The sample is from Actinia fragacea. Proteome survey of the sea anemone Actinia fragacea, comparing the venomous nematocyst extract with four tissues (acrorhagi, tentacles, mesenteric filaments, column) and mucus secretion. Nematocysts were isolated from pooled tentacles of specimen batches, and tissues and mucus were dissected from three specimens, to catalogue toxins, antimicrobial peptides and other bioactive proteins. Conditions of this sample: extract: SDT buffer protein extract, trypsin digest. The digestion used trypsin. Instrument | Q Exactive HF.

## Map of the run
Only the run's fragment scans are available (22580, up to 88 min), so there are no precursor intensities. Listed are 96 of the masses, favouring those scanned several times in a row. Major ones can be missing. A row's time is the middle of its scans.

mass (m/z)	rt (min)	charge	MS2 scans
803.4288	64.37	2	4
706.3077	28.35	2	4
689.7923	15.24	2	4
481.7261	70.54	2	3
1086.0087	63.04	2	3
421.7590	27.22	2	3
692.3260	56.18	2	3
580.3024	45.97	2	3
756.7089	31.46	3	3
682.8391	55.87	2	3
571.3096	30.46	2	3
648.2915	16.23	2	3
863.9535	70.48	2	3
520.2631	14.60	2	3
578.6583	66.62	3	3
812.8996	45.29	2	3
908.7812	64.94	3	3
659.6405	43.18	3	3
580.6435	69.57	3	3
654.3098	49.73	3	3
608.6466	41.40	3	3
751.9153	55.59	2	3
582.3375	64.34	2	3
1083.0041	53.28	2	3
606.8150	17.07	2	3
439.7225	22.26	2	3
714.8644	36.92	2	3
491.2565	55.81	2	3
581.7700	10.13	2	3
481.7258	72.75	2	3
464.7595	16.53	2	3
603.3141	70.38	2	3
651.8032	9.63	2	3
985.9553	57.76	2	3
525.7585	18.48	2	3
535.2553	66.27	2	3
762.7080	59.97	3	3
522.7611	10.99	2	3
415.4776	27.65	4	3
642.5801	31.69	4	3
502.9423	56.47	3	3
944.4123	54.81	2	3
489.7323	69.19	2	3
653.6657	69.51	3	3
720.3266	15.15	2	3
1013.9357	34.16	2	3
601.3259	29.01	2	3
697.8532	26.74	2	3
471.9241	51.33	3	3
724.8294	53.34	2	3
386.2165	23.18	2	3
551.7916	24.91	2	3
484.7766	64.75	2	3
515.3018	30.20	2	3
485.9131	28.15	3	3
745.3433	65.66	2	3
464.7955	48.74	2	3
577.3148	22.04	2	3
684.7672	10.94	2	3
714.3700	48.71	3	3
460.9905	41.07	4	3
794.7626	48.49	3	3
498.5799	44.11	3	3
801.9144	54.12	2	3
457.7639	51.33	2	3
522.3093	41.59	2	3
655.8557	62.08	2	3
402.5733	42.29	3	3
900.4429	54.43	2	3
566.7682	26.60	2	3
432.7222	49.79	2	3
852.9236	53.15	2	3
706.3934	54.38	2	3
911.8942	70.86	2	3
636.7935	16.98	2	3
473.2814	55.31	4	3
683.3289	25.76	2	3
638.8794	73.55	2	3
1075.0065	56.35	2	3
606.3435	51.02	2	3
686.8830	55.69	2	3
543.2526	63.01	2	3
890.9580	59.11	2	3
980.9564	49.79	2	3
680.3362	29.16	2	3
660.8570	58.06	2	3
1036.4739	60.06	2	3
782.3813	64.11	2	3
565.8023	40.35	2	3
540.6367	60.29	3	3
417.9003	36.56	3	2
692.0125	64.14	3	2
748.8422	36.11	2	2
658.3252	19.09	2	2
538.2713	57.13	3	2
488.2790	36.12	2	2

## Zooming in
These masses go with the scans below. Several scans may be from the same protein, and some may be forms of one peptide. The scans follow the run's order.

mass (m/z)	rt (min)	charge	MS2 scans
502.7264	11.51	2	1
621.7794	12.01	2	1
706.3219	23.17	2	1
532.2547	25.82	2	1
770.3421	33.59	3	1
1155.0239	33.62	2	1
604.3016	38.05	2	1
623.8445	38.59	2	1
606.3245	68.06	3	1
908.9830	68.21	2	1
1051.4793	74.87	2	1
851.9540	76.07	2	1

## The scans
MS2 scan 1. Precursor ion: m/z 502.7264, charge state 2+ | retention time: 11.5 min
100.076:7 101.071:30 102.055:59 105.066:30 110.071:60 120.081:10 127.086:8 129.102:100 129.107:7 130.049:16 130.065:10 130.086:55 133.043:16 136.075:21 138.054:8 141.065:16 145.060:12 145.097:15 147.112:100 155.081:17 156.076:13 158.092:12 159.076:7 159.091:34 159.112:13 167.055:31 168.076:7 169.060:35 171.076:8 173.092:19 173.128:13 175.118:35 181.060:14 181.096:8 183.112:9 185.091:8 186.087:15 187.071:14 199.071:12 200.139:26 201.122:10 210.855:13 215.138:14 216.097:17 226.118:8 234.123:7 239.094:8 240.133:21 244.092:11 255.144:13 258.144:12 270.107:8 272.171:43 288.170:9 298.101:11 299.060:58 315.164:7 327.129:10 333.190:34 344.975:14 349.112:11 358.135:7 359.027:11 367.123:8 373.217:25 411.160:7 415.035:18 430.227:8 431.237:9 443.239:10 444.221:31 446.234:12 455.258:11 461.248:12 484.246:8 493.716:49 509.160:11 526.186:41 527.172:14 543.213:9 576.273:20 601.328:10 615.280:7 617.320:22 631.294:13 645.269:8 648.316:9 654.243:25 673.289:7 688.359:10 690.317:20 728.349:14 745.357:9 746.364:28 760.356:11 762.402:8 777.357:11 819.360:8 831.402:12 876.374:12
Rank 1: QGENDQWK
Chance of being right: 99%
From: Ribosome-binding protein 1-like (LOC116301044, A0A6P8IH09, Actinia tenebrosa)
Labelled peaks: 101.07 -> a1, 102.06 -> E immonium, 129.10 -> y1-H2O, 130.09 -> y1-NH3, 147.11 -> y1, 158.09 -> a2, 159.09 -> W immonium, 168.08 -> b2-H2O, 169.06 -> b2-NH3, 186.09 -> b2, 298.10 -> b3-NH3, 333.19 -> y2, 358.14 -> int. NDQ, 411.16 -> b4-H2O, 443.24 -> y3-H2O, 444.22 -> y3-NH3, 461.25 -> y3, 493.72 -> precursor-H2O^2+, 526.19 -> b5-H2O, 527.17 -> b5-NH3, 576.27 -> y4, 654.24 -> b6-H2O, 673.29 -> y5-NH3, 690.32 -> y5, 819.36 -> y6, 876.37 -> y7

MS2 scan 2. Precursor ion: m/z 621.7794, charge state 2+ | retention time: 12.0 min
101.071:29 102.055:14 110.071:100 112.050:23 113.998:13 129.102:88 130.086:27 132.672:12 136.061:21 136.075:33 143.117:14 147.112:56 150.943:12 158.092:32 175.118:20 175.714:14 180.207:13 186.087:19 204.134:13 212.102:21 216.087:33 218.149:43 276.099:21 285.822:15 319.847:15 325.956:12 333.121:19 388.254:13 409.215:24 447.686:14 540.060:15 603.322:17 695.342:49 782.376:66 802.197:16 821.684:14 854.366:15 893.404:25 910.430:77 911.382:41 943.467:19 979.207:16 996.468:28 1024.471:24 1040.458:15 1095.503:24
Rank 1: NAM[Oxidation]QSGTQSFR
Chance of being right: 99%
From: NADH dehydrogenase [ubiquinone] iron-sulfur protein 4, mitochondrial (LOC116296806, A0A6P8I6V3, Actinia tenebrosa)
Labelled peaks: 101.07 -> Q immonium, 158.09 -> a2, 175.12 -> y1, 186.09 -> b2, 333.12 -> b3, 409.22 -> y3, 695.34 -> y6, 782.38 -> y7, 893.40 -> y8-NH3, 910.43 -> y8

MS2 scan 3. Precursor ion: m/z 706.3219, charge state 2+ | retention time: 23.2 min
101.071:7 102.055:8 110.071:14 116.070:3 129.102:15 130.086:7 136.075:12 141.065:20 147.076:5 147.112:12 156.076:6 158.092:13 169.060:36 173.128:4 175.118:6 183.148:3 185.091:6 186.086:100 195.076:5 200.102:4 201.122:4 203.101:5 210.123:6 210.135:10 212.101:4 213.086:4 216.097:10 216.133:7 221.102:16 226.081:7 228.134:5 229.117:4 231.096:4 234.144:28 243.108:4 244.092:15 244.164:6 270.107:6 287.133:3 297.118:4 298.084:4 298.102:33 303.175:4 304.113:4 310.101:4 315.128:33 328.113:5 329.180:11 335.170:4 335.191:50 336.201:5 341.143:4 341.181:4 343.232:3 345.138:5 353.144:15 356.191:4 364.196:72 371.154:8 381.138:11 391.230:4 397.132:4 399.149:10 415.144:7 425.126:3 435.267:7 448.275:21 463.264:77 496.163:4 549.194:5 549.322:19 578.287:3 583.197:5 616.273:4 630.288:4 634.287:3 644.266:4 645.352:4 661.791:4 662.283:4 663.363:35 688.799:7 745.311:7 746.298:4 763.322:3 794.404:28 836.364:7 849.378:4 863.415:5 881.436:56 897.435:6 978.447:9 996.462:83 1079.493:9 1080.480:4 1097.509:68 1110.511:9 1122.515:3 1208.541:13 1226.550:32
Rank 1: ANETDSMNTLTSK
Chance of being right: 99%
From: Ribosome-binding protein 1-like (LOC116301044, A0A6P8IH09, Actinia tenebrosa)
Labelled peaks: 102.06 -> E immonium, 129.10 -> y1-H2O, 130.09 -> y1-NH3, 147.11 -> y1, 158.09 -> a2, 169.06 -> b2-NH3, 186.09 -> b2, 203.10 -> int. ET-CO, 213.09 -> int. ET-H2O, 216.10 -> int. NT, 216.13 -> y2-H2O, 226.08 -> int. NE-H2O, 231.10 -> int. ET, 234.14 -> y2, 244.09 -> int. NE, 287.13 -> a3, 297.12 -> b3-H2O, 298.10 -> b3-NH3, 304.11 -> int. TDS, 315.13 -> b3, 329.18 -> int. NTL, 335.19 -> y3, 345.14 -> int. NET, 399.15 -> b4-NH3, 448.28 -> y4, 549.32 -> y5, 645.35 -> y6-H2O, 661.79 -> y12-H2O^2+, 662.28 -> y12-NH3^2+, 663.36 -> y6, 794.40 -> y7, 881.44 -> y8, 978.45 -> y9-H2O, 996.46 -> y9, 1079.49 -> y10-H2O, 1080.48 -> y10-NH3, 1097.51 -> y10, 1208.54 -> y11-H2O, 1226.55 -> y11

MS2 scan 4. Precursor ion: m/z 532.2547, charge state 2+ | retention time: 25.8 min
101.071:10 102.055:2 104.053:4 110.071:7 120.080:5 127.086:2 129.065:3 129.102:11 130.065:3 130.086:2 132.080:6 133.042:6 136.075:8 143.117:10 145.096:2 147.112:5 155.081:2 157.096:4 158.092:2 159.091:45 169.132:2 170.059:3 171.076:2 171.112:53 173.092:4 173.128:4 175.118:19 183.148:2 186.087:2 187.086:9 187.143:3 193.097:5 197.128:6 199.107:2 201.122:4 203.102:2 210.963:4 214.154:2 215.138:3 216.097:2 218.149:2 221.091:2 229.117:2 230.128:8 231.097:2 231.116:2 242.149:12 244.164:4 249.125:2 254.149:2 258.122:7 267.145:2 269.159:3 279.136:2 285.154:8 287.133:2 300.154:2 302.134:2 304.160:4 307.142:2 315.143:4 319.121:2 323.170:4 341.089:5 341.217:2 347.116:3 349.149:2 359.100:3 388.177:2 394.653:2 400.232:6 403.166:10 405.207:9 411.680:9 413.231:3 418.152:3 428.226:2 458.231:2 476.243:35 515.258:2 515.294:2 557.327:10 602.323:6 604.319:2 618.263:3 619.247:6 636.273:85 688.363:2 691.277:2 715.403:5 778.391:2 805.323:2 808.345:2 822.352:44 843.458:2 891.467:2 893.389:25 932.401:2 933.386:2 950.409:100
Rank 1: IGAWC[Carbamidomethyl]ATER
Chance of being right: 99%
From: Metalloendopeptidase (LOC116303691, A0A6P8IRY5, Actinia tenebrosa)
Labelled peaks: 101.07 -> int. GA-CO, 102.06 -> E immonium, 129.07 -> int. GA, 133.04 -> C(cam) immonium, 143.12 -> a2, 145.10 -> int. AT-CO, 155.08 -> int. AT-H2O, 158.09 -> y1-NH3, 159.09 -> W immonium, 171.11 -> b2, 173.09 -> int. AT, 175.12 -> y1, 203.10 -> int. TE-CO, 214.15 -> a3, 230.13 -> int. AW-CO, 231.10 -> int. TE, 242.15 -> b3, 258.12 -> int. AW, 287.13 -> y2-NH3, 302.13 -> int. ATE, 304.16 -> y2, 315.14 -> int. GAW, 319.12 -> int. WC[Carbamidomethyl]-CO, 347.12 -> int. WC[Carbamidomethyl], 388.18 -> y3-NH3, 400.23 -> a4, 403.17 -> y6-NH3^2+, 405.21 -> y3, 411.68 -> y6^2+, 418.15 -> int. AWC[Carbamidomethyl], 428.23 -> b4, 458.23 -> y4-H2O, 476.24 -> y4, 618.26 -> y5-H2O, 619.25 -> y5-NH3, 636.27 -> y5, 805.32 -> y6-NH3, 822.35 -> y6, 893.39 -> y7, 932.40 -> y8-H2O, 933.39 -> y8-NH3, 950.41 -> y8

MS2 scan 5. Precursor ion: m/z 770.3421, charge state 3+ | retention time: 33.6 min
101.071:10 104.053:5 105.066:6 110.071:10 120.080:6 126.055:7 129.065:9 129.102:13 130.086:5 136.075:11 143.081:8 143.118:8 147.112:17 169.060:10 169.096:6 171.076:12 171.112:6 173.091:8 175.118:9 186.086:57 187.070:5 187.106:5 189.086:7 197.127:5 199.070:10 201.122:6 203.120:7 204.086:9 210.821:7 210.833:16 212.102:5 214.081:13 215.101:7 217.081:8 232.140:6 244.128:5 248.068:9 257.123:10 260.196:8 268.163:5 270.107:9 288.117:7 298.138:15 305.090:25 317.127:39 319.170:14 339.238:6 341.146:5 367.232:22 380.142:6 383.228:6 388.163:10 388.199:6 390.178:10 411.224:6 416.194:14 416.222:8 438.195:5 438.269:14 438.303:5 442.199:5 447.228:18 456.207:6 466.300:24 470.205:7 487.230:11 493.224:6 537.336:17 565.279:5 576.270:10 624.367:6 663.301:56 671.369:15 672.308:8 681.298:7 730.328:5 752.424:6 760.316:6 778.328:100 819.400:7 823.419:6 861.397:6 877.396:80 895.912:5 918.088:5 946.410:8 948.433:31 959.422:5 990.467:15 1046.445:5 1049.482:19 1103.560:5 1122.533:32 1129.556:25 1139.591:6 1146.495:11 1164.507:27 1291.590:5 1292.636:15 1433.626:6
Rank 1: GQMVAGQGETSVDTAVDSEQSGR
Chance of being right: 90%
From: NADH dehydrogenase [ubiquinone] iron-sulfur protein 4, mitochondrial (LOC116296806, A0A6P8I6V3, Actinia tenebrosa)
Labelled peaks: 101.07 -> Q immonium, 104.05 -> M immonium, 129.07 -> int. AG, 143.12 -> int. VA-CO, 169.06 -> b2-NH3, 169.10 -> int. SV-H2O, 171.08 -> int. TS-H2O, 171.11 -> int. VA, 173.09 -> int. TA, 175.12 -> y1, 186.09 -> b2, 187.07 -> int. GE, 187.11 -> int. SV, 189.09 -> int. TS, 199.07 -> int. DT-H2O, 215.10 -> int. VD, 217.08 -> int. DT, 232.14 -> y2, 257.12 -> int. AGQ, 270.11 -> int. GET-H2O, 288.12 -> int. GET, 317.13 -> b3, 319.17 -> y3, 388.20 -> a4, 416.19 -> b4, 447.23 -> y4, 470.21 -> b5-NH3, 487.23 -> b5, 576.27 -> y5, 663.30 -> y6, 672.31 -> b7, 760.32 -> y7-H2O, 778.33 -> y7, 877.40 -> y8, 948.43 -> y9, 959.42 -> b10, 1046.45 -> b11, 1049.48 -> y10, 1146.50 -> y11-H2O, 1164.51 -> y11

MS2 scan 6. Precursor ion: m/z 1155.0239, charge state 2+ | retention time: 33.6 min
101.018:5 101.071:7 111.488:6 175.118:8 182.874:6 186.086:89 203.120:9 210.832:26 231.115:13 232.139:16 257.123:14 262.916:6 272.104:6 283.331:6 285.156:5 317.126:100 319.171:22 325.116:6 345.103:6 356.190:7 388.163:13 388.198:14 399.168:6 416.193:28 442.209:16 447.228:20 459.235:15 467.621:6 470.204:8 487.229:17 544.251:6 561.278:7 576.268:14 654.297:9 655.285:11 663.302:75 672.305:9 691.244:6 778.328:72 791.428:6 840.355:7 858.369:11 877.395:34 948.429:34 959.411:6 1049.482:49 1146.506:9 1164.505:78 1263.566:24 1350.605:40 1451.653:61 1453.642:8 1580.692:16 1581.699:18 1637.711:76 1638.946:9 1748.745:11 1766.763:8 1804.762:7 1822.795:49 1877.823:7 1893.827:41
Same neutral mass as scan 5, at another charge and at about the same time. The peaks in common include scan 5's y4, y5, y6, y7, y8, y9, y10 and y11.
Rank 1: GQMVAGQGETSVDTAVDSEQSGR
Chance of being right: 99%
From: NADH dehydrogenase [ubiquinone] iron-sulfur protein 4, mitochondrial (LOC116296806, A0A6P8I6V3, Actinia tenebrosa)
Labelled peaks: 101.07 -> Q immonium, 175.12 -> y1, 186.09 -> b2, 203.12 -> int. MV-CO, 231.12 -> int. MV, 232.14 -> y2, 257.12 -> int. AGQ, 317.13 -> b3, 319.17 -> y3, 356.19 -> int. VAGQ, 388.20 -> a4, 399.17 -> b4-NH3, 416.19 -> b4, 447.23 -> y4, 459.24 -> a5, 470.20 -> b5-NH3, 487.23 -> b5, 544.25 -> b6, 576.27 -> y5, 654.30 -> b7-H2O, 655.29 -> b7-NH3, 663.30 -> y6, 672.31 -> b7, 778.33 -> y7, 840.36 -> b9-H2O, 858.37 -> b9, 877.40 -> y8, 948.43 -> y9, 959.41 -> b10, 1049.48 -> y10, 1146.51 -> precursor-NH3^2+, 1164.51 -> y11, 1263.57 -> y12, 1350.61 -> y13, 1451.65 -> y14, 1580.69 -> y15, 1581.70 -> y15 isotope, 1637.71 -> y16, 1748.75 -> y17-NH3, 1822.80 -> y18, 1893.83 -> y19

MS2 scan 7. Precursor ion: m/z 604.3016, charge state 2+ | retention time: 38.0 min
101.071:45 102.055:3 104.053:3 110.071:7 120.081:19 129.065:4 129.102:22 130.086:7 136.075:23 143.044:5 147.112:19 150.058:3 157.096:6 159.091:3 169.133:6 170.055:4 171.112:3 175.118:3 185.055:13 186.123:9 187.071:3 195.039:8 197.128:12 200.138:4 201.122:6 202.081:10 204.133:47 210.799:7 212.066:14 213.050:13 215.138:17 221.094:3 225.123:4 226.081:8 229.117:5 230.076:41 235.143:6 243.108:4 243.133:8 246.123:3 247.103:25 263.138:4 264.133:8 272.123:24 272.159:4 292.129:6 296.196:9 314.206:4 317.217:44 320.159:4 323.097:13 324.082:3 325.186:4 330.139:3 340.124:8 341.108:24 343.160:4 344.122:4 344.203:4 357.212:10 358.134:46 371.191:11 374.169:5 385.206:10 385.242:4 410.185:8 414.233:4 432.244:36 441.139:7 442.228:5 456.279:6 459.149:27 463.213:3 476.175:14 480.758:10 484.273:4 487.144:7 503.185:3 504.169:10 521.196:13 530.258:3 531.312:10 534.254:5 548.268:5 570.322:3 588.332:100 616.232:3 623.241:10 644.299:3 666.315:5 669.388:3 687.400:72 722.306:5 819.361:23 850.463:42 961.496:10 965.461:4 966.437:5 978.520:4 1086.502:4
Rank 1: DNQYVGVDLGK
Chance of being right: 99%
From: Metalloendopeptidase (LOC116303691, A0A6P8IRY5, Actinia tenebrosa)
Labelled peaks: 101.07 -> Q immonium, 129.10 -> y1-H2O, 130.09 -> y1-NH3, 136.08 -> Y immonium, 147.11 -> y1, 157.10 -> int. VG, 171.11 -> int. LG, 186.12 -> y2-H2O, 201.12 -> int. DL-CO, 202.08 -> a2, 204.13 -> y2, 212.07 -> b2-H2O, 213.05 -> b2-NH3, 229.12 -> int. DL, 230.08 -> b2, 235.14 -> int. YV-CO, 243.11 -> int. NQ, 263.14 -> int. YV, 264.13 -> int. QY-CO, 272.12 -> int. GVD, 292.13 -> int. QY, 317.22 -> y3, 320.16 -> int. YVG, 330.14 -> a3, 340.12 -> b3-H2O, 341.11 -> b3-NH3, 344.20 -> y7^2+, 358.13 -> b3, 371.19 -> int. VGVD, 385.21 -> int. GVDL, 414.23 -> y4-H2O, 432.24 -> y4, 480.76 -> y9-H2O^2+, 503.19 -> b4-H2O, 504.17 -> b4-NH3, 521.20 -> b4, 531.31 -> y5, 570.32 -> y6-H2O, 588.33 -> y6, 669.39 -> y7-H2O, 687.40 -> y7, 850.46 -> y8, 961.50 -> y9-NH3, 978.52 -> y9

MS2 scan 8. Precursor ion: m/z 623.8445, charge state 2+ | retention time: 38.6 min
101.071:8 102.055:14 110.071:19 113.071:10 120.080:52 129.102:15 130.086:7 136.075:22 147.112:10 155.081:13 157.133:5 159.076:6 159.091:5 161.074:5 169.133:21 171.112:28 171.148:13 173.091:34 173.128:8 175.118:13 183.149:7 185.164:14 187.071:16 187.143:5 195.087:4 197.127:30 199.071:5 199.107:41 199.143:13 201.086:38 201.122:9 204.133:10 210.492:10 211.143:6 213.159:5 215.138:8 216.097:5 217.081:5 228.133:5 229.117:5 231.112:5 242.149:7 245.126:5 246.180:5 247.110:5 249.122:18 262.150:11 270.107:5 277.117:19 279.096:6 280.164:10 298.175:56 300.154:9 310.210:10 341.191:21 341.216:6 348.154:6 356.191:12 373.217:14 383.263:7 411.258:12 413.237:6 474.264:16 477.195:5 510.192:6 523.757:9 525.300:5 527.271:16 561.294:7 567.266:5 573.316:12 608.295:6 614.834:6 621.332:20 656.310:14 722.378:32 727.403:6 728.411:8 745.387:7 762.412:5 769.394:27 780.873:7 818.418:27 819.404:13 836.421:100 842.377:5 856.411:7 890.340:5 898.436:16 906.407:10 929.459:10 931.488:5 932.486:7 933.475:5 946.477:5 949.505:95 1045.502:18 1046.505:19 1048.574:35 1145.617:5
Rank 1: TPVINTFTPTR
Chance of being right: 99%
From: Metalloendopeptidase (LOC116303691, A0A6P8IRY5, Actinia tenebrosa)
Labelled peaks: 120.08 -> F immonium, 169.13 -> int. PV-CO, 171.11 -> a2, 175.12 -> y1, 185.16 -> int. VI-CO, 197.13 -> int. PV, 199.11 -> b2, 213.16 -> int. VI, 216.10 -> int. NT, 228.13 -> int. IN, 231.11 -> int. TF-H2O, 249.12 -> int. TF, 280.16 -> b3-H2O, 298.18 -> b3, 300.15 -> int. TPT, 310.21 -> int. PVI, 356.19 -> y3-NH3, 373.22 -> y3, 383.26 -> a4, 411.26 -> b4, 474.26 -> y4, 525.30 -> b5, 573.32 -> y10^2+, 614.83 -> precursor-H2O^2+, 621.33 -> y5, 722.38 -> y6, 818.42 -> y7-H2O, 836.42 -> y7, 931.49 -> y8-H2O, 932.49 -> y8-NH3, 949.51 -> y8, 1048.57 -> y9, 1145.62 -> y10

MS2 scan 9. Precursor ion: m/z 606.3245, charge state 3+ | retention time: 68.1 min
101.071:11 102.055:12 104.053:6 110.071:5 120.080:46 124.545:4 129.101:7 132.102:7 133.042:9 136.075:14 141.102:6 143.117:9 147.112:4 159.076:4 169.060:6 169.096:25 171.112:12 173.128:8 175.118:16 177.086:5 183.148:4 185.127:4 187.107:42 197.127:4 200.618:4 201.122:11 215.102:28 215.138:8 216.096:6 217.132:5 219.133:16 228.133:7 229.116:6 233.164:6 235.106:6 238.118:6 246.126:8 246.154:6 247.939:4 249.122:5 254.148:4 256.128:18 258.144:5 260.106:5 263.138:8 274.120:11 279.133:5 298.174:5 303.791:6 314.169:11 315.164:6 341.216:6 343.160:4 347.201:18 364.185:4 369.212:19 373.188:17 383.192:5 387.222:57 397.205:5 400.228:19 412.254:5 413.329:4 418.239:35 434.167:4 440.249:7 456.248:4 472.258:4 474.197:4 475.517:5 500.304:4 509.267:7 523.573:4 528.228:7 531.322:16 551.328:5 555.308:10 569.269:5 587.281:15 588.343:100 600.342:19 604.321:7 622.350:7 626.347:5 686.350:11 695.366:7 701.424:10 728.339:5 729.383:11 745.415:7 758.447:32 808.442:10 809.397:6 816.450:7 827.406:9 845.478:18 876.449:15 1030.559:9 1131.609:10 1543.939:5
Rank 1: DVVC[Carbamidomethyl]LVTGGASGLGLATAR
Chance of being right: 99%
From: 3-hydroxyacyl-CoA dehydrogenase type-2 (LOC116304315, A0A6P8IUN6, Actinia tenebrosa)
Labelled peaks: 133.04 -> C(cam) immonium, 175.12 -> y1, 187.11 -> a2, 200.62 -> y4-H2O^2+, 215.10 -> b2, 216.10 -> int. TGG, 228.13 -> int. GLG, 246.15 -> y2, 258.14 -> int. VTG, 314.17 -> b3, 315.16 -> int. VTGG, 341.22 -> int. GLGL, 347.20 -> y3, 373.19 -> int. VC[Carbamidomethyl]L, 400.23 -> y4-H2O, 418.24 -> y4, 472.26 -> int. VVC[Carbamidomethyl]L, 474.20 -> b4, 531.32 -> y5, 569.27 -> b5-H2O, 587.28 -> b5, 588.34 -> y6, 686.35 -> b6, 701.42 -> y7, 758.45 -> y8, 845.48 -> y9, 1030.56 -> y12, 1131.61 -> y13

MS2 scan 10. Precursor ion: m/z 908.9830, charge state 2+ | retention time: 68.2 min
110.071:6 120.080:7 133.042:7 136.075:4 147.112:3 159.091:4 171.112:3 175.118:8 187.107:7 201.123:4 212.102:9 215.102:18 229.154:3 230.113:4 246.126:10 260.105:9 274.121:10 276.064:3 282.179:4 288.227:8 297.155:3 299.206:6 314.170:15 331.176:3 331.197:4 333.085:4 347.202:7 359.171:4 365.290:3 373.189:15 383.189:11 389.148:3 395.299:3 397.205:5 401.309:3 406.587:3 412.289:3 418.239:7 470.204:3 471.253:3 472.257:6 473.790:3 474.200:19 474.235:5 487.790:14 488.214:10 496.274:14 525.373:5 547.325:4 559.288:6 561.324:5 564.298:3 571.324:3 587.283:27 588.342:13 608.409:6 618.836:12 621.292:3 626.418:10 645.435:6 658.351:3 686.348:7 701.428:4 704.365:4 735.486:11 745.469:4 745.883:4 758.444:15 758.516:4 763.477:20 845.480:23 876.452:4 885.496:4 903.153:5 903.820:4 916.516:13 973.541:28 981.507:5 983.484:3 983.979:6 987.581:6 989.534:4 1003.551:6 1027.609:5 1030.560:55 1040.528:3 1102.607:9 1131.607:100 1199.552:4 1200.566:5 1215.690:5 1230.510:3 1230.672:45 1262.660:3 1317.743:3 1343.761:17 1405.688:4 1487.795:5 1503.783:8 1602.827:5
Same neutral mass as scan 9, in a different charge state and at about the same time. The peaks in common include that scan's y3, y4, y6, y7, y8, y9, y12 and y13.
Rank 1: DVVC[Carbamidomethyl]LVTGGASGLGLATAR
Chance of being right: 99%
From: 3-hydroxyacyl-CoA dehydrogenase type-2 (LOC116304315, A0A6P8IUN6, Actinia tenebrosa)
Labelled peaks: 133.04 -> C(cam) immonium, 171.11 -> int. GL, 175.12 -> y1, 187.11 -> a2, 201.12 -> int. VT, 215.10 -> b2, 246.13 -> int. C[Carbamidomethyl]L-CO, 260.11 -> int. VC[Carbamidomethyl], 274.12 -> int. C[Carbamidomethyl]L, 314.17 -> b3, 347.20 -> y3, 359.17 -> int. VVC[Carbamidomethyl], 373.19 -> int. VC[Carbamidomethyl]L, 418.24 -> y4, 472.26 -> int. VVC[Carbamidomethyl]L, 474.20 -> b4, 474.24 -> int. C[Carbamidomethyl]LVT, 559.29 -> a5, 587.28 -> b5, 588.34 -> y6, 686.35 -> b6, 701.43 -> y7, 758.44 -> y8, 845.48 -> y9, 916.52 -> y10, 973.54 -> y11, 1030.56 -> y12, 1131.61 -> y13, 1230.67 -> y14, 1343.76 -> y15, 1503.78 -> y16

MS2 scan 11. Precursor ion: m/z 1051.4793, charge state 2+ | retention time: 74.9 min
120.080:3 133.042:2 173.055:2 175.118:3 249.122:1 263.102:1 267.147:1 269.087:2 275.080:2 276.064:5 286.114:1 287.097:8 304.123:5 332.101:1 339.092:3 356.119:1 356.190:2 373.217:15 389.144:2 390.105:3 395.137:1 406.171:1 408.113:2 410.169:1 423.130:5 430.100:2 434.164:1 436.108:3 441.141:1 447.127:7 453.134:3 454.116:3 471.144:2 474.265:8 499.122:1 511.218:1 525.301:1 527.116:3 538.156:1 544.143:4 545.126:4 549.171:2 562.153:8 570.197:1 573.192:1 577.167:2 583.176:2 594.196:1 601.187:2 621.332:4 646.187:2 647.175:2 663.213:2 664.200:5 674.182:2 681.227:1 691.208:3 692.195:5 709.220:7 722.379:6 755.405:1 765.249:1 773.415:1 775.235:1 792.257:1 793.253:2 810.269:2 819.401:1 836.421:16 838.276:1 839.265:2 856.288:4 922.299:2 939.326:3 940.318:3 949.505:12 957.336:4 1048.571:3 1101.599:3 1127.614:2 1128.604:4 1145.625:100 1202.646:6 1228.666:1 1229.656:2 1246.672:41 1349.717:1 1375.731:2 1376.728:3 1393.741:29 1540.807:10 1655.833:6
Against scan 8, this peptide measures about 855.27 Da heavier. Recurring here: that scan's y3, y4, y5, y6, y7, y8, y9 and y10.
Rank 1: DGNC[Carbamidomethyl]DFFTPVINTFTPTR
Chance of being right: 90%
From: Metalloendopeptidase (LOC116303691, A0A6P8IRY5, Actinia tenebrosa)
Labelled peaks: 120.08 -> F immonium, 133.04 -> C(cam) immonium, 173.06 -> b2, 175.12 -> y1, 249.12 -> int. FT, 263.10 -> int. DF, 269.09 -> b3-H2O, 275.08 -> int. NC[Carbamidomethyl], 276.06 -> int. C[Carbamidomethyl]D, 287.10 -> b3, 332.10 -> int. GNC[Carbamidomethyl], 356.19 -> y3-NH3, 373.22 -> y3, 390.11 -> int. NC[Carbamidomethyl]D, 410.17 -> int. DFF, 423.13 -> int. C[Carbamidomethyl]DF, 430.10 -> b4-NH3, 447.13 -> b4, 474.27 -> y4, 511.22 -> int. DFFT, 525.30 -> int. PVINT, 544.14 -> b5-H2O, 545.13 -> b5-NH3, 562.15 -> b5, 570.20 -> int. C[Carbamidomethyl]DFF, 621.33 -> y5, 681.23 -> a6, 691.21 -> b6-H2O, 692.20 -> b6-NH3, 709.22 -> b6, 722.38 -> y6, 819.40 -> y7-NH3, 836.42 -> y7, 838.28 -> b7-H2O, 839.27 -> b7-NH3, 856.29 -> b7, 939.33 -> b8-H2O, 940.32 -> b8-NH3, 949.51 -> y8, 957.34 -> b8, 1048.57 -> y9, 1127.61 -> y10-H2O, 1128.60 -> y10-NH3, 1145.63 -> y10, 1228.67 -> y11-H2O, 1229.66 -> y11-NH3, 1246.67 -> y11, 1375.73 -> y12-H2O, 1376.73 -> y12-H2O isotope, 1393.74 -> y12, 1540.81 -> y13, 1655.83 -> y14

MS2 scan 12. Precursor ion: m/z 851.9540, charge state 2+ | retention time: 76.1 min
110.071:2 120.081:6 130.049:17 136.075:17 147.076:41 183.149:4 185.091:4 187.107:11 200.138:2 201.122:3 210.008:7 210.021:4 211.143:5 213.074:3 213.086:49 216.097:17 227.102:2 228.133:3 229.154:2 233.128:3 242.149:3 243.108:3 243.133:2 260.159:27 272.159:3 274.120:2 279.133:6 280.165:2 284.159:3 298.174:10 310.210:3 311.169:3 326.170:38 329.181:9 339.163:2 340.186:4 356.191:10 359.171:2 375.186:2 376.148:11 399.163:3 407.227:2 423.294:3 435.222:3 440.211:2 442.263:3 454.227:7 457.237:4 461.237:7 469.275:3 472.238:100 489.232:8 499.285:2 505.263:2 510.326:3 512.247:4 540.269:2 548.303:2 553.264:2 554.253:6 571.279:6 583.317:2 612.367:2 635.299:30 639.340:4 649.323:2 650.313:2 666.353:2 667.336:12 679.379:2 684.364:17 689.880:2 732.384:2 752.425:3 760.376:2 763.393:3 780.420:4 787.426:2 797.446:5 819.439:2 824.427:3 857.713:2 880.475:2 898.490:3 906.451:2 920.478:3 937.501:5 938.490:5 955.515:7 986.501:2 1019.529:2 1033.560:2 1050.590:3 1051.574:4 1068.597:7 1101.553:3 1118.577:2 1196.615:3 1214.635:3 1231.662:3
Rank 1: TNIQNILTGLYPDIQ
Chance of being right: 99%
From: Ribosome-binding protein 1-like (LOC116301044, A0A6P8IH09, Actinia tenebrosa)
Labelled peaks: 130.05 -> y1-NH3, 136.08 -> Y immonium, 147.08 -> y1, 185.09 -> int. PD-CO, 200.14 -> int. NI-CO, 213.09 -> int. PD, 216.10 -> b2, 228.13 -> int. NI, 242.15 -> y2-H2O, 243.11 -> int. QN, 243.13 -> y2-NH3, 260.16 -> y2, 272.16 -> int. LTG, 311.17 -> b3-H2O, 326.17 -> int. PDI, 329.18 -> b3, 356.19 -> int. NIQ, 375.19 -> y3, 376.15 -> int. YPD, 435.22 -> int. TGLY, 440.21 -> b4-NH3, 442.26 -> int. NILT, 454.23 -> y4-H2O, 457.24 -> b4, 469.28 -> int. IQNI, 472.24 -> y4, 489.23 -> int. LYPD, 554.25 -> b5-NH3, 571.28 -> b5, 635.30 -> y5, 666.35 -> b6-H2O, 667.34 -> b6-NH3, 684.36 -> b6, 780.42 -> b7-NH3, 797.45 -> b7, 898.49 -> b8, 906.45 -> y8, 937.50 -> b9-H2O, 938.49 -> b9-NH3, 955.52 -> b9, 1019.53 -> y9, 1050.59 -> b10-H2O, 1051.57 -> b10-NH3, 1068.60 -> b10, 1214.64 -> b11-NH3, 1231.66 -> b11

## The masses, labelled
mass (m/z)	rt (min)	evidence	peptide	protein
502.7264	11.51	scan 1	QGENDQWK	Ribosome-binding protein 1-like (A0A6P8IH09)
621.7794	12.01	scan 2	NAM[Oxidation]QSGTQSFR	NADH dehydrogenase [ubiquinone] iron-sulfur protein 4, mitochondrial (A0A6P8I6V3)
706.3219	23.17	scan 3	ANETDSMNTLTSK	Ribosome-binding protein 1-like (A0A6P8IH09)
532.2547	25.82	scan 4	IGAWC[Carbamidomethyl]ATER	Metalloendopeptidase (A0A6P8IRY5)
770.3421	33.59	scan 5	GQMVAGQGETSVDTAVDSEQSGR	NADH dehydrogenase [ubiquinone] iron-sulfur protein 4, mitochondrial (A0A6P8I6V3)
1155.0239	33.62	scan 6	GQMVAGQGETSVDTAVDSEQSGR	NADH dehydrogenase [ubiquinone] iron-sulfur protein 4, mitochondrial (A0A6P8I6V3)
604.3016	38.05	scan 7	DNQYVGVDLGK	Metalloendopeptidase (A0A6P8IRY5)
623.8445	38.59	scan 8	TPVINTFTPTR	Metalloendopeptidase (A0A6P8IRY5)
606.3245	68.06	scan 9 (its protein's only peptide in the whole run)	DVVC[Carbamidomethyl]LVTGGASGLGLATAR	3-hydroxyacyl-CoA dehydrogenase type-2 (A0A6P8IUN6) (rests on one peptide)
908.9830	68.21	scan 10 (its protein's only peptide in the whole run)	DVVC[Carbamidomethyl]LVTGGASGLGLATAR	3-hydroxyacyl-CoA dehydrogenase type-2 (A0A6P8IUN6) (rests on one peptide)
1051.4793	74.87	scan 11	DGNC[Carbamidomethyl]DFFTPVINTFTPTR	Metalloendopeptidase (A0A6P8IRY5)
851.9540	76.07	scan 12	TNIQNILTGLYPDIQ	Ribosome-binding protein 1-like (A0A6P8IH09)

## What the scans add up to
- Scans 1, 3 and 12: 3 peptides of Ribosome-binding protein 1-like (LOC116301044, A0A6P8IH09, Actinia tenebrosa). These scans cover residues 251-258, 496-508 and 748-762 of its 1109 residues.
- Scans 2, 5 and 6: 2 peptides of NADH dehydrogenase [ubiquinone] iron-sulfur protein 4, mitochondrial (LOC116296806, A0A6P8I6V3, Actinia tenebrosa). These scans cover residues 32-54 and 79-89 of its 169 residues.
- Scans 4, 7, 8 and 11: 4 peptides of Metalloendopeptidase (LOC116303691, A0A6P8IRY5, Actinia tenebrosa). These scans cover residues 483-502 and 548-565 of its 590 residues.